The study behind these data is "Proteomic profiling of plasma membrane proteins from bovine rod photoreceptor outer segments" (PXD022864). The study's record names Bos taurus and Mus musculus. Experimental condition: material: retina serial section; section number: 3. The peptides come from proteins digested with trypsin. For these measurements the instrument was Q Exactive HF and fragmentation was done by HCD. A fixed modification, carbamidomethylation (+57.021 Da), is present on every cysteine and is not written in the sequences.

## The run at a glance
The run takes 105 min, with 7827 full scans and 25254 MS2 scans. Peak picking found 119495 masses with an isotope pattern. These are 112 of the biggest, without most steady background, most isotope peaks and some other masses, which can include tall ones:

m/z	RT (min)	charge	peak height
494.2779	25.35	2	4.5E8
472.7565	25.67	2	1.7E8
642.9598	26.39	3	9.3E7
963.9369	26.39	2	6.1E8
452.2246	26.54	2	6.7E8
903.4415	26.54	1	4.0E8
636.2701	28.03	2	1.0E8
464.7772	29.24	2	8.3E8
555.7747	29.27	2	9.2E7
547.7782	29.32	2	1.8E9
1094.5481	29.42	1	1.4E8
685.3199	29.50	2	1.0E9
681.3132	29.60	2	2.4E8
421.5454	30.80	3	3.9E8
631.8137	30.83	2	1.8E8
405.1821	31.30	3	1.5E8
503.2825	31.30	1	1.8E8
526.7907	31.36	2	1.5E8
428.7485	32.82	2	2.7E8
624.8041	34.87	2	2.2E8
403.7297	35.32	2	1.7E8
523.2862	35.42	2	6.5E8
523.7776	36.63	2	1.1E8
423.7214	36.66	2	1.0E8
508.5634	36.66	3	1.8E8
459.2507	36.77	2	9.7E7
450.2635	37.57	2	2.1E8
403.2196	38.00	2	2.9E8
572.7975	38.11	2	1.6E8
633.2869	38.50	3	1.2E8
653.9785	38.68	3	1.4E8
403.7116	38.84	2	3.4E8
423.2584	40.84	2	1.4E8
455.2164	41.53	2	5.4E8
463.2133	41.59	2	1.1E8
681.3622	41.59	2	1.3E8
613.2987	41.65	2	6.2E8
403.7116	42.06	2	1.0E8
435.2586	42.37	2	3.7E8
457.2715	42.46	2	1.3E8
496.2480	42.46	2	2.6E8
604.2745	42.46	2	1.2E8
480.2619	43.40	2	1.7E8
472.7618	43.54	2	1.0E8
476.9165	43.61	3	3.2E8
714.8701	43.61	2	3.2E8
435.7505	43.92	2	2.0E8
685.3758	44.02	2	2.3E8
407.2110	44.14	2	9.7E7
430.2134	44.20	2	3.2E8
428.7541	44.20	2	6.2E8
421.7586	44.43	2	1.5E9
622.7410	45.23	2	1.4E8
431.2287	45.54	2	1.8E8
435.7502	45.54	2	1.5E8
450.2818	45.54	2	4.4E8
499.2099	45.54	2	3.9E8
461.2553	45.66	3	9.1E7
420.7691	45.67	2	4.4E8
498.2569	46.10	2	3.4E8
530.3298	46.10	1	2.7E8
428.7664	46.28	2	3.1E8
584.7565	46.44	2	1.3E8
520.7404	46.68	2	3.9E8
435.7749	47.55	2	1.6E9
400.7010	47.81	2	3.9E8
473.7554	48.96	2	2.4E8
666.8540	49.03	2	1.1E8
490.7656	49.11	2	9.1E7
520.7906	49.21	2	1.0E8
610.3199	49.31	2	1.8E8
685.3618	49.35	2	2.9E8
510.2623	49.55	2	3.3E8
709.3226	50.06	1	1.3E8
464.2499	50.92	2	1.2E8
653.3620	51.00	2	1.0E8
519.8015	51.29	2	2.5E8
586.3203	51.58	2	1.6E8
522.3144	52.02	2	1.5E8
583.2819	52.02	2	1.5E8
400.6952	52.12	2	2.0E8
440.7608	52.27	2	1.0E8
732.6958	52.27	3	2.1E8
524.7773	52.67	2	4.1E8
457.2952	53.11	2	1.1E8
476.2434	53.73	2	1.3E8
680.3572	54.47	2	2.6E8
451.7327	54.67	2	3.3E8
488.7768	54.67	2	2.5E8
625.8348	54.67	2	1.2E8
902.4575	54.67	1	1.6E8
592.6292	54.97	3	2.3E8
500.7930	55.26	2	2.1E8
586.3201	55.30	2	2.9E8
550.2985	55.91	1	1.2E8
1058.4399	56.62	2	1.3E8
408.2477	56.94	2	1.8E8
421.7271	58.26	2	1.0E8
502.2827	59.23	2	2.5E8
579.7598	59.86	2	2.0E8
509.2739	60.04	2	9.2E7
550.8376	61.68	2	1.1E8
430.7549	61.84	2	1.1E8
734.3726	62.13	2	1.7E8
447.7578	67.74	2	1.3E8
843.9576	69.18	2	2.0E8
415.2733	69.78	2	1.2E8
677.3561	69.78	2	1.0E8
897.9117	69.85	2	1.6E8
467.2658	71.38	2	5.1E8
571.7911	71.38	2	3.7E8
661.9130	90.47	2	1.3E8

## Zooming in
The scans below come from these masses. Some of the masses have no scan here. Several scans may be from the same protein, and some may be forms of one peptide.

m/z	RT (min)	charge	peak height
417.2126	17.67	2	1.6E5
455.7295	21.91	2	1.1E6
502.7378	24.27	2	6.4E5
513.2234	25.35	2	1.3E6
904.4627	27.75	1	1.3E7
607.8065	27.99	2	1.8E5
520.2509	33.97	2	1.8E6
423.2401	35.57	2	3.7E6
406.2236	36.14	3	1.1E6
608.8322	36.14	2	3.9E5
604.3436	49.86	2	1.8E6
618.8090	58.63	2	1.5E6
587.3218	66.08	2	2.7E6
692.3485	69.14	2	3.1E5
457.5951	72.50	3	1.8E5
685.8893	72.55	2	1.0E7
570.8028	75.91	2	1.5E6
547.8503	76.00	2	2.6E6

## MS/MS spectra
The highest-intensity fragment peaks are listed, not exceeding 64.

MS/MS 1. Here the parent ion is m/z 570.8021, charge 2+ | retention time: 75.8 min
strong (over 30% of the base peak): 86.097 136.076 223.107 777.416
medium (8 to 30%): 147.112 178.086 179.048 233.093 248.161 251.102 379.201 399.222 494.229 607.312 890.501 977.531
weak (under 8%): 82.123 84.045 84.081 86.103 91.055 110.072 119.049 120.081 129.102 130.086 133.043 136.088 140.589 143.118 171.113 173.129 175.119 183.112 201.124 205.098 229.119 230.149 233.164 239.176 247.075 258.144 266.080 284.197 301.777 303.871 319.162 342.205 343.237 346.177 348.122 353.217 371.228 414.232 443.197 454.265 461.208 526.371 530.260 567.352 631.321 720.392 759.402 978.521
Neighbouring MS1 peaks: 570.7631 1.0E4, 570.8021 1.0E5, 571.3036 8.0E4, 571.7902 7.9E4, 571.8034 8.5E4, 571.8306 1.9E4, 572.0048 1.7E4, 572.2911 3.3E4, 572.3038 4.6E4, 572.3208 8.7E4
Rank 1: YSIGLLDMTK
Confidence: high, 99%
Not ruled out: n/a
Source protein: Cone cGMP-specific 3',5'-cyclic phosphodiesterase subunit alpha' (Pde6c, Q91ZQ1)
Ion assignments:
immonium K-17 84.081
immonium L/I 86.097
y1-18 129.102
y1-17 130.086
immonium Y 136.076
IG-28 internal 143.118
y1 147.112
IG internal 171.113
SI-28 internal 173.129
SI-18 internal 183.112
SI internal 201.124
a2 223.107
LD internal 229.119
y2-18 230.149
b2-18 233.093
DM internal 247.075
y2 248.161
b2 251.102
SIG internal 258.144
IGL internal 284.197
b3-18 346.177
DMT internal 348.122
SIGL internal 371.228
y3 379.201
GLLD internal 399.222
LDMT internal 461.208
y4 494.229
y5 607.312
y6 720.392
y7-18 759.402
y7 777.416
y8 890.501
y9 977.531

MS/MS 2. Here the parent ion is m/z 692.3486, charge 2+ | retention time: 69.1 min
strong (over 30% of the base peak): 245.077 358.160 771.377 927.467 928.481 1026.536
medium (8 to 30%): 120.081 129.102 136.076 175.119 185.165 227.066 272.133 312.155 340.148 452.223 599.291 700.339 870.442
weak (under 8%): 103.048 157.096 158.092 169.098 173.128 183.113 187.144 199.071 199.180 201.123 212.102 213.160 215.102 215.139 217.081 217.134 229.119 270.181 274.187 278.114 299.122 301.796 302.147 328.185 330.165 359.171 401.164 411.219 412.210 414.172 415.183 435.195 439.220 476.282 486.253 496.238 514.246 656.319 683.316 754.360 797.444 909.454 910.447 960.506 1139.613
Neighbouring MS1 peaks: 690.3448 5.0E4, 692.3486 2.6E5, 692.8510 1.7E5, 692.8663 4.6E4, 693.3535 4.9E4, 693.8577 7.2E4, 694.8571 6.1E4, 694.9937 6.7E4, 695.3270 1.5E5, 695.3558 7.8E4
Rank 1: EDIVGVATFYNR
Confidence: high, 99%
Not ruled out: n/a
Source protein: Cone cGMP-specific 3',5'-cyclic phosphodiesterase subunit alpha' (Pde6c, Q91ZQ1)
Ion assignments:
immonium F 120.081
VG-28 internal 129.102
immonium Y 136.076
VG internal 157.096
y1-17 158.092
y1 175.119
IV-28 internal 185.165
DI-28 internal 201.123
IV internal 213.160
a2 217.081
b2-18 227.066
DI internal 229.119
b2 245.077
IVG internal 270.181
y2-17 272.133
YN internal 278.114
DIV internal 328.185
a3 330.165
b3-18 340.148
b3 358.160
y3-17 435.195
b4-18 439.220
y3 452.223
a5 486.253
b5-18 496.238
b5 514.246
y4 599.291
y5-17 683.316
y5 700.339
y6 771.377
y7 870.442
y8-18 909.454
y8-17 910.447
y8 927.467
y9 1026.536
y10 1139.613

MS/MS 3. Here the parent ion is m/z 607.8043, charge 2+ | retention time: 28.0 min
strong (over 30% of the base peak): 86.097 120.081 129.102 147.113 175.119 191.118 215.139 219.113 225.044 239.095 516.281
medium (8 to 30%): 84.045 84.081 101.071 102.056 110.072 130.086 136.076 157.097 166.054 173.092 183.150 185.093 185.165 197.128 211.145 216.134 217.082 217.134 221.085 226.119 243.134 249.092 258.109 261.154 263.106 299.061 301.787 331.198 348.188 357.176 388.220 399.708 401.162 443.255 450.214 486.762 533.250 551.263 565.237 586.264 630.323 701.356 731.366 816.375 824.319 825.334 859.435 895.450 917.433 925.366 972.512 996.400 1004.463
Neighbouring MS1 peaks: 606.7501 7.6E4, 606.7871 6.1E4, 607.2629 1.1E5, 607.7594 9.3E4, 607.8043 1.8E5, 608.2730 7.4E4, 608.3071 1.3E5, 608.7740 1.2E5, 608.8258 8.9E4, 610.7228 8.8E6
Rank 1: IPSTDANPASGGK
Confidence: high, 99%
Not ruled out: n/a
Source protein: Ras-related protein Rab-22A (Rab22a, P35285)
Ion assignments:
immonium K-17 84.081
immonium L/I 86.097
y1-18 129.102
y1-17 130.086
y1 147.113
a2 183.150
b2 211.145
y3 261.154
y4 348.188
y10-18^2 450.214
y6 516.281
y12^2 551.263
y7 630.323
y8 701.356
y9 816.375
y10 917.433
y11 1004.463

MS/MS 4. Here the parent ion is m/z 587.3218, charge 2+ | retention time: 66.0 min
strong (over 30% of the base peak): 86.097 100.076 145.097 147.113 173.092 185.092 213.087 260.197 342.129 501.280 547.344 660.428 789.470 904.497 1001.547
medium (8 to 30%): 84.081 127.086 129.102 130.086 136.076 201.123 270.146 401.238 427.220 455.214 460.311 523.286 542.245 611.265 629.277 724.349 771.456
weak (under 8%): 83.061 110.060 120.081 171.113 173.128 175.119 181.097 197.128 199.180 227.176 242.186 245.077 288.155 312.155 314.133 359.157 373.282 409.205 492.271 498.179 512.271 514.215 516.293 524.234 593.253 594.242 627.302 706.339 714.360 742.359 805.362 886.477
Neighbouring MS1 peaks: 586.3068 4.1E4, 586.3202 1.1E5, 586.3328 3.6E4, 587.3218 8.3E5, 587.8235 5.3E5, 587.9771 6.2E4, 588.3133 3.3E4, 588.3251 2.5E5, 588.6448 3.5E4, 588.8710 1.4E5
Rank 1: ATPDEISSILK
Confidence: high, 99%
Not ruled out: n/a
Source protein: Cone cGMP-specific 3',5'-cyclic phosphodiesterase subunit alpha' (Pde6c, Q91ZQ1)
Ion assignments:
immonium K-17 84.081
immonium L/I 86.097
y1-18 129.102
y1-17 130.086
a2 145.097
y1 147.113
b2 173.092
IS-28 internal 173.128
PD-28 internal 185.092
IL-28 internal 199.180
IS internal 201.123
PD internal 213.087
IL internal 227.176
y2-18 242.186
DE internal 245.077
y2 260.197
b3 270.146
ISS internal 288.155
TPD internal 314.133
PDE internal 342.129
y3 373.282
ISSI internal 401.238
PDEI internal 455.214
y4 460.311
y9-18^2 492.271
y9^2 501.280
b5 514.215
PDEIS internal 542.245
y5 547.344
b6 627.302
PDEISS internal 629.277
y6 660.428
y7-18 771.456
y7 789.470
y8 904.497
y9 1001.547

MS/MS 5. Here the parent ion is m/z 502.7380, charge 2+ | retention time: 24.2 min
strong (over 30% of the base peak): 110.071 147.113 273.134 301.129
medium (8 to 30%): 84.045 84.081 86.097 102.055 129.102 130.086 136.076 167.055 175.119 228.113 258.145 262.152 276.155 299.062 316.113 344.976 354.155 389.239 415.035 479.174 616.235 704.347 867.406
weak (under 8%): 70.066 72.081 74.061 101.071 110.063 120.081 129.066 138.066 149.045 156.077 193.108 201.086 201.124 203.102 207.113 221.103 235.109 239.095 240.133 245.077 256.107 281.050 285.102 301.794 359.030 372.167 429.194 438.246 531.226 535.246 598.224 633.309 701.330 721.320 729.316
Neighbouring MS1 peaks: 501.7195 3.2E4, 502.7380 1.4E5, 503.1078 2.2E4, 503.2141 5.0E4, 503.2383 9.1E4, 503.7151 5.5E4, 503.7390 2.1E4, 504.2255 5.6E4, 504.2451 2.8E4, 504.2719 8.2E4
Rank 1: EDWQGLEK
Confidence: very low, 30%
Not ruled out: something else (medium, 70%)
Source protein: IQ motif containing M (IQCM, A0AAA9RV82, Bos taurus), if the peptide is right
Ion assignments:
immonium E-18 84.045
immonium K-17 84.081
immonium L/I 86.097
immonium Q 101.071
a1 102.055
y1-18 129.102
y1-17 130.086
y1 147.113
b2 245.077
y2-18 258.145
y2 276.155
WQG internal 372.167
y3 389.239
b5-18 598.224
b5 616.235
a6 701.330
b6 729.316

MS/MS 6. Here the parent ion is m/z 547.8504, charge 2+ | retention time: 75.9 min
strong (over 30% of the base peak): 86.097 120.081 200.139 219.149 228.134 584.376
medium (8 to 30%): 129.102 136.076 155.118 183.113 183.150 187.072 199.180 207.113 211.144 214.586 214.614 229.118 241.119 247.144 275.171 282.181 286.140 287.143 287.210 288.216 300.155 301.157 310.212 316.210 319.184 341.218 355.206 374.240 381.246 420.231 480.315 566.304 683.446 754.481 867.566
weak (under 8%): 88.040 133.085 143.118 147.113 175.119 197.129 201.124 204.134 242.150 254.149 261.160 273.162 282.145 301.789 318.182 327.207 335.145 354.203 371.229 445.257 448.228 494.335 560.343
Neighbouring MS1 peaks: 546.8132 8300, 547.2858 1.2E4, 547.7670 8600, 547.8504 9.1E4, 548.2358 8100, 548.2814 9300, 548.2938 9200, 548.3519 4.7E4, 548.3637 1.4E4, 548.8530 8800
Rank 1: NLLAVPIVAGK
Confidence: high, 99%
Not ruled out: n/a
Source protein: Cone cGMP-specific 3',5'-cyclic phosphodiesterase subunit alpha' (Pde6c, Q91ZQ1)
Ion assignments:
immonium L/I 86.097
y1-18 129.102
y1 147.113
a2 200.139
y2 204.134
b2 228.134
y3 275.171
VPI internal 310.212
b3 341.218
y4 374.240
LAVP internal 381.246
y6 584.376
y7 683.446
y8 754.481
y9 867.566

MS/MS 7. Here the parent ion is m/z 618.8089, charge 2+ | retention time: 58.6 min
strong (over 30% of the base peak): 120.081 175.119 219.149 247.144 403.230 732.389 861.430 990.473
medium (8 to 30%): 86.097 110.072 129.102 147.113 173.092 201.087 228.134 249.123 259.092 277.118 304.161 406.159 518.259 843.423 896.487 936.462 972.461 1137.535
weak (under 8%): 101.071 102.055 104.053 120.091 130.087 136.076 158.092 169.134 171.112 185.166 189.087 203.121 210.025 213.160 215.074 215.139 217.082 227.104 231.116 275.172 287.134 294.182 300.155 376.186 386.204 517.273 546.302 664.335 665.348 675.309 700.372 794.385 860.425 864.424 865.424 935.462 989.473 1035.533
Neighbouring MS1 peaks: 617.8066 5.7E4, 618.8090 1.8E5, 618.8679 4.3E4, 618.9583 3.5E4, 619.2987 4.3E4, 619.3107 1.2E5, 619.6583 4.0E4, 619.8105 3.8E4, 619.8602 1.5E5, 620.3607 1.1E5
Rank 1: VFEELTDVER
Confidence: high, 99%
Not ruled out: n/a
Source protein: Cone cGMP-specific 3',5'-cyclic phosphodiesterase subunit alpha' (Pde6c, Q91ZQ1)
Ion assignments:
immonium L/I 86.097
immonium E 102.055
immonium F 120.081
y1-17 158.092
y1 175.119
TD-28 internal 189.087
LT internal 215.139
TD internal 217.082
a2 219.149
b2 247.144
FE-28 internal 249.123
EE internal 259.092
FE internal 277.118
y2-17 287.134
y2 304.161
b3 376.186
y3-17 386.204
y3 403.230
FEE internal 406.159
y4 518.259
y6 732.389
y7-18 843.423
y7 861.430
y8-18 972.461
y8 990.473
y9 1137.535
Likely co-fragmented peptide: AEVAAEFLNDR, 2+, precursor 617.81. Ions: b2 201.087, b3 300.155, y4 517.273, y7 864.424, y8 935.462

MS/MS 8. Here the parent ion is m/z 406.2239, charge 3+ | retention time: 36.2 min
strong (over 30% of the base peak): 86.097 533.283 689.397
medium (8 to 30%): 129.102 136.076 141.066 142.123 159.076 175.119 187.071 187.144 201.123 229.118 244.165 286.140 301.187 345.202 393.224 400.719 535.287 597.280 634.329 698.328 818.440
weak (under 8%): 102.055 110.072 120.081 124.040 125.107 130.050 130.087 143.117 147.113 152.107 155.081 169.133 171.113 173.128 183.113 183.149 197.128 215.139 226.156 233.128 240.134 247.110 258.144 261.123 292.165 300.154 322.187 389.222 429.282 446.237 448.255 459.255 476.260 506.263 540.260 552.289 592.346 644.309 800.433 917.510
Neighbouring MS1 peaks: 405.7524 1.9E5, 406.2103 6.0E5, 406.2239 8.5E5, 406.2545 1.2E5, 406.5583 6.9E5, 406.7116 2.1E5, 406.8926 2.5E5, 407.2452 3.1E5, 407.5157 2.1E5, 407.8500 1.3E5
Rank 1: LGEVEPYKGPK
Confidence: high, 99%
Not ruled out: n/a
Source protein: Cone cGMP-specific 3',5'-cyclic phosphodiesterase subunit alpha' (Pde6c, Q91ZQ1)
Ion assignments:
immonium L/I 86.097
immonium E 102.055
y1-18 129.102
y1-17 130.087
immonium Y 136.076
a2 143.117
y1 147.113
GP internal 155.081
GE-28 internal 159.076
b2 171.113
GE internal 187.071
EV-28 internal 201.123
y2-18 226.156
EV internal 229.118
PY-28 internal 233.128
y2 244.165
PY internal 261.123
GEV internal 286.140
YK internal 292.165
b3 300.154
y3 301.187
y6^2 345.202
y7-18^2 400.719
y4 429.282
PYKG internal 446.237
y8^2 459.255
y10^2 552.289
y5 592.346
y6 689.397
y7-18 800.433
y7 818.440
y8 917.510

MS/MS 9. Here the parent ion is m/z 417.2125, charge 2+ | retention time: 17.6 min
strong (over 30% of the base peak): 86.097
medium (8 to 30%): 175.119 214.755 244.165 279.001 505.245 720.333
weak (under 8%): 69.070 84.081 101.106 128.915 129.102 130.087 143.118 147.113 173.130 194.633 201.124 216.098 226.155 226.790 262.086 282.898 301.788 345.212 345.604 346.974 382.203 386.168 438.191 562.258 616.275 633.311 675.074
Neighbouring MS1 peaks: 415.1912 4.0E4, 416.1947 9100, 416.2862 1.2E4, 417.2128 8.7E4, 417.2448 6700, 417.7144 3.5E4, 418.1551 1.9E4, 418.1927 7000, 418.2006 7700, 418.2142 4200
Rank 1: ISQCTPK
Confidence: high, 99%
Not ruled out: n/a
Source protein: Malate dehydrogenase, mitochondrial (Mdh2, P08249)
Ion assignments:
immonium K-17 84.081
immonium L/I 86.097
immonium K 101.106
y1-18 129.102
y1-17 130.087
y1 147.113
a2 173.130
b2 201.124
SQ internal 216.098
y2-18 226.155
y2 244.165
CT internal 262.086
y3 345.212
y4 505.245
y5-17 616.275
y5 633.311
y6 720.333

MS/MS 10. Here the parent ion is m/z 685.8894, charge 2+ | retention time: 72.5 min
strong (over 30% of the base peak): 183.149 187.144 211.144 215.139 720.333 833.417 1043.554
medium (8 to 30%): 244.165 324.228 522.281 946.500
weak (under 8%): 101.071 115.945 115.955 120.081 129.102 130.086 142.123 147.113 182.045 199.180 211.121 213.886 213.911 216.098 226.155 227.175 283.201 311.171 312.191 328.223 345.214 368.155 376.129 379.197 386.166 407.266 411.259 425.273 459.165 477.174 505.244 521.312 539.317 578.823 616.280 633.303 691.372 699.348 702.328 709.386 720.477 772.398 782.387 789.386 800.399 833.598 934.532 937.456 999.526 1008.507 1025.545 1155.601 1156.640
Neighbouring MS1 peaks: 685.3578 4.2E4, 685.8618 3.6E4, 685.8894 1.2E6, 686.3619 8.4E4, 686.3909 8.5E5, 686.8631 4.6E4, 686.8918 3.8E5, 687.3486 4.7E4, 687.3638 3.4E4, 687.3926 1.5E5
Compared with scan 9, the neutral mass is about 537.35 Da heavier. The peaks in common include scan 9's y1, y2, y3, y4, y5 and y6.
Rank 1: TIIPLISQCTPK
Confidence: high, 99%
Not ruled out: n/a
Source protein: Malate dehydrogenase, mitochondrial (Mdh2, P08249)
Ion assignments:
immonium Q 101.071
y1-18 129.102
y1-17 130.086
y1 147.113
IP-28 internal 183.149
a2 187.144
II-28 internal 199.180
IP internal 211.144
b2 215.139
SQ internal 216.098
y2-18 226.155
II internal 227.175
y2 244.165
IIP internal 324.228
b3 328.223
y3 345.214
SQC internal 376.129
b4-18 407.266
PLIS internal 411.259
b4 425.273
SQCT internal 477.174
y4 505.244
y9^2 522.281
PLISQ internal 539.317
y10^2 578.823
y5-17 616.280
y5 633.303
PLISQC internal 699.348
y6-18 702.328
y6 720.333
y7 833.417
y8 946.500
y9-18 1025.545
y9 1043.554
y10 1156.640

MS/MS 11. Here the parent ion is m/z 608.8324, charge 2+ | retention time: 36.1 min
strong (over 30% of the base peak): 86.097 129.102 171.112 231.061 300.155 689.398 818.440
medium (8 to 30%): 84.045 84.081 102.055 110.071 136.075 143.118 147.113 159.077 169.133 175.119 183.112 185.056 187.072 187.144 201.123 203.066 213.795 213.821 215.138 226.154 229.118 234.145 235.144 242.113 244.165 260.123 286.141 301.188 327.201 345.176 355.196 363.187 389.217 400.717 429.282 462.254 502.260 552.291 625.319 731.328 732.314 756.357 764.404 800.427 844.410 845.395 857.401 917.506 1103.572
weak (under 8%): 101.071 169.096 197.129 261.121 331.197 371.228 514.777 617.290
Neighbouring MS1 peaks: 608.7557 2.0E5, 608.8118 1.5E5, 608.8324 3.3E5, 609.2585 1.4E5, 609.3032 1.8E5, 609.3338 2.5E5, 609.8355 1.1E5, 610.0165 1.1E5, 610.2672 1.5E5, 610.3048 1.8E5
The same neutral mass as scan 8, at another charge and at about the same time. Recurring here: that scan's y1, y2, y3, y4, y6, y7, y8 and y10^2.
Rank 1: LGEVEPYKGPK
Confidence: high, 99%
Not ruled out: n/a
Source protein: Cone cGMP-specific 3',5'-cyclic phosphodiesterase subunit alpha' (Pde6c, Q91ZQ1)
Ion assignments:
immonium E-18 84.045
immonium K-17 84.081
immonium L/I 86.097
immonium E 102.055
y1-18 129.102
immonium Y 136.075
a2 143.118
y1 147.113
GE-28 internal 159.077
b2 171.112
GE internal 187.072
EV-28 internal 201.123
y2-18 226.154
EV internal 229.118
y2 244.165
PY internal 261.121
GEV internal 286.141
b3 300.155
y3 301.188
PYK internal 389.217
y7-18^2 400.717
y4 429.282
y9-18^2 514.777
y10^2 552.291
b6 625.319
y6 689.398
y7-18 800.427
y7 818.440
y8 917.506
y10 1103.572

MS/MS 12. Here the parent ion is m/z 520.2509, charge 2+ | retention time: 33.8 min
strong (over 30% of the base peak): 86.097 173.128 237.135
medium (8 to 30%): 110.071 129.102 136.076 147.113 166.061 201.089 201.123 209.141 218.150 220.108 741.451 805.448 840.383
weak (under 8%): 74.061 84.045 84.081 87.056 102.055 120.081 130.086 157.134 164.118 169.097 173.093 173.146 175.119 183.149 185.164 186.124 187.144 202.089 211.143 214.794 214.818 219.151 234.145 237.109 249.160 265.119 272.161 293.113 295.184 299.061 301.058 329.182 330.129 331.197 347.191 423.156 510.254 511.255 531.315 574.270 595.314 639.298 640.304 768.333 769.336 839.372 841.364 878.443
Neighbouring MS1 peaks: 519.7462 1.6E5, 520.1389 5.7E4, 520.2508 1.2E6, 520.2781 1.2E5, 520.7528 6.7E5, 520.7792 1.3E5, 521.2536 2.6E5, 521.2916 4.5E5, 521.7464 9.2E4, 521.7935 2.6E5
Rank 1: SLAEEYEAK
Confidence: high, 99%
Not ruled out: n/a
Source protein: Cone cGMP-specific 3',5'-cyclic phosphodiesterase subunit alpha' (Pde6c, Q91ZQ1)
Ion assignments:
immonium E-18 84.045
immonium K-17 84.081
immonium L/I 86.097
immonium E 102.055
y1-18 129.102
y1-17 130.086
immonium Y 136.076
y1 147.113
AE-28 internal 173.093
a2 173.128
AE internal 201.089
b2 201.123
y2 218.150
EY-28 internal 265.119
b3 272.161
EY internal 293.113
y3-18 329.182
AEE internal 330.129
y3 347.191
y4 510.254
y5 639.298
y6 768.333
y7 839.372

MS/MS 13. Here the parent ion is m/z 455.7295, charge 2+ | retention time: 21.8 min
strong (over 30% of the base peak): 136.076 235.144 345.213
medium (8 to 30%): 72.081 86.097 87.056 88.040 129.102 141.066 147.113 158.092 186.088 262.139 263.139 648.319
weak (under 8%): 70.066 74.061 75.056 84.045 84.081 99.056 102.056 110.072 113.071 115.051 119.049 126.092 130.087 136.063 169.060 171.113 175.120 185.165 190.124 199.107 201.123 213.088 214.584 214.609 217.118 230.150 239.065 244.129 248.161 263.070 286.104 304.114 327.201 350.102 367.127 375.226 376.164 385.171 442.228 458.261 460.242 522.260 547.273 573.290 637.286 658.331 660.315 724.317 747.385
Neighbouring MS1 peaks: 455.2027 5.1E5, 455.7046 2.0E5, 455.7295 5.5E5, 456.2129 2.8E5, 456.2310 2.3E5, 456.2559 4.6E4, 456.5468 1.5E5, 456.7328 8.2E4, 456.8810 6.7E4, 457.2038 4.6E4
Rank 1: YVTSDPTK
Confidence: high, 99%
Not ruled out: n/a
Source protein: Cone cGMP-specific 3',5'-cyclic phosphodiesterase subunit alpha' (Pde6c, Q91ZQ1)
Ion assignments:
immonium P 70.066
immonium V 72.081
immonium T 74.061
immonium K-17 84.081
immonium D 88.040
y1-18 129.102
y1-17 130.087
immonium Y 136.076
y1 147.113
PT-28 internal 171.113
PT internal 199.107
VT internal 201.123
DP internal 213.088
y2-18 230.150
a2 235.144
y2 248.161
b2 263.139
TSD-18 internal 286.104
TSD internal 304.114
y3-18 327.201
y3 345.213
y4-18 442.228
y4 460.242
y5 547.273
y6 648.319
y7 747.385
Likely co-fragmented peptide: NASDM(+15.99)IDK, 2+, precursor 455.20. Ions: b2 186.088, y2 262.139, y3 375.226, y4 522.260, y5 637.286, y6 724.317

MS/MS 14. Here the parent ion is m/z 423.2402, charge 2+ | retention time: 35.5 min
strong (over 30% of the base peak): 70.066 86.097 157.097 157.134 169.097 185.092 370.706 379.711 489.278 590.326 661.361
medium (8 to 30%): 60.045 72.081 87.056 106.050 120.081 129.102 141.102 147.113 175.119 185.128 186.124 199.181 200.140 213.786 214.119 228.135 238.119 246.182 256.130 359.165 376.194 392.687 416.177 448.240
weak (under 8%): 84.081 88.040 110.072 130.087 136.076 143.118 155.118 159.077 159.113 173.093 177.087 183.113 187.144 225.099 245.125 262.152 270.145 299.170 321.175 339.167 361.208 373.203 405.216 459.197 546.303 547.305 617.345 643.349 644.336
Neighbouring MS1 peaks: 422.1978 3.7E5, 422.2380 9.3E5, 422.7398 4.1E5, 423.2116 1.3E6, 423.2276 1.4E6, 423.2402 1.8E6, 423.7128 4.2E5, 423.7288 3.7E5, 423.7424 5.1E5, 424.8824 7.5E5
Rank 1: ALNVSDVK
Confidence: high, 99%
Not ruled out: n/a
Source protein: Cone cGMP-specific 3',5'-cyclic phosphodiesterase subunit alpha' (Pde6c, Q91ZQ1)
Ion assignments:
immonium S 60.045
immonium V 72.081
immonium K-17 84.081
immonium L/I 86.097
immonium N 87.056
immonium D 88.040
y1-18 129.102
y1-17 130.087
y1 147.113
a2 157.134
b2 185.128
y2 246.182
b3 299.170
y3 361.208
NVSD internal 416.177
y4 448.240
y5 547.305

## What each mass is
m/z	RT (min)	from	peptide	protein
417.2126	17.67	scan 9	ISQCTPK	Mdh2
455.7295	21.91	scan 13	YVTSDPTK	Pde6c
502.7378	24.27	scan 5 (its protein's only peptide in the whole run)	EDWQGLEK (only a guess)	IQCM, if the peptide is right (rests on one peptide)
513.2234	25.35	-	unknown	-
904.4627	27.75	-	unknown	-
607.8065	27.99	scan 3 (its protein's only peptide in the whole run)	IPSTDANPASGGK	Rab22a (rests on one peptide)
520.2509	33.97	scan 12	SLAEEYEAK	Pde6c
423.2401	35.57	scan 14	ALNVSDVK	Pde6c
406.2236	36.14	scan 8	LGEVEPYKGPK	Pde6c
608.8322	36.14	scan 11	LGEVEPYKGPK	Pde6c
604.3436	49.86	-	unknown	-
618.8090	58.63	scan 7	VFEELTDVER	Pde6c
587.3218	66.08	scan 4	ATPDEISSILK	Pde6c
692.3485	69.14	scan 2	EDIVGVATFYNR	Pde6c
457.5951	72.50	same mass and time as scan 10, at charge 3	TIIPLISQCTPK	Mdh2
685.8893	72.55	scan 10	TIIPLISQCTPK	Mdh2
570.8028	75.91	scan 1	YSIGLLDMTK	Pde6c
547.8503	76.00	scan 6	NLLAVPIVAGK	Pde6c

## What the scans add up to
- Scans 1, 2, 4, 6, 7, 8, 11, 12, 13 and 14: 9 peptides of Cone cGMP-specific 3',5'-cyclic phosphodiesterase subunit alpha' (Pde6c, Q91ZQ1). These scans cover residues 152-159, 178-188, 250-259, 277-286, 298-308, 397-408, 462-472, 703-710 and 814-822 of its 861 residues.
- Scans 9 and 10: 2 peptides of Malate dehydrogenase, mitochondrial (Mdh2, P08249). These scans cover residues 204-215 of its 338 residues.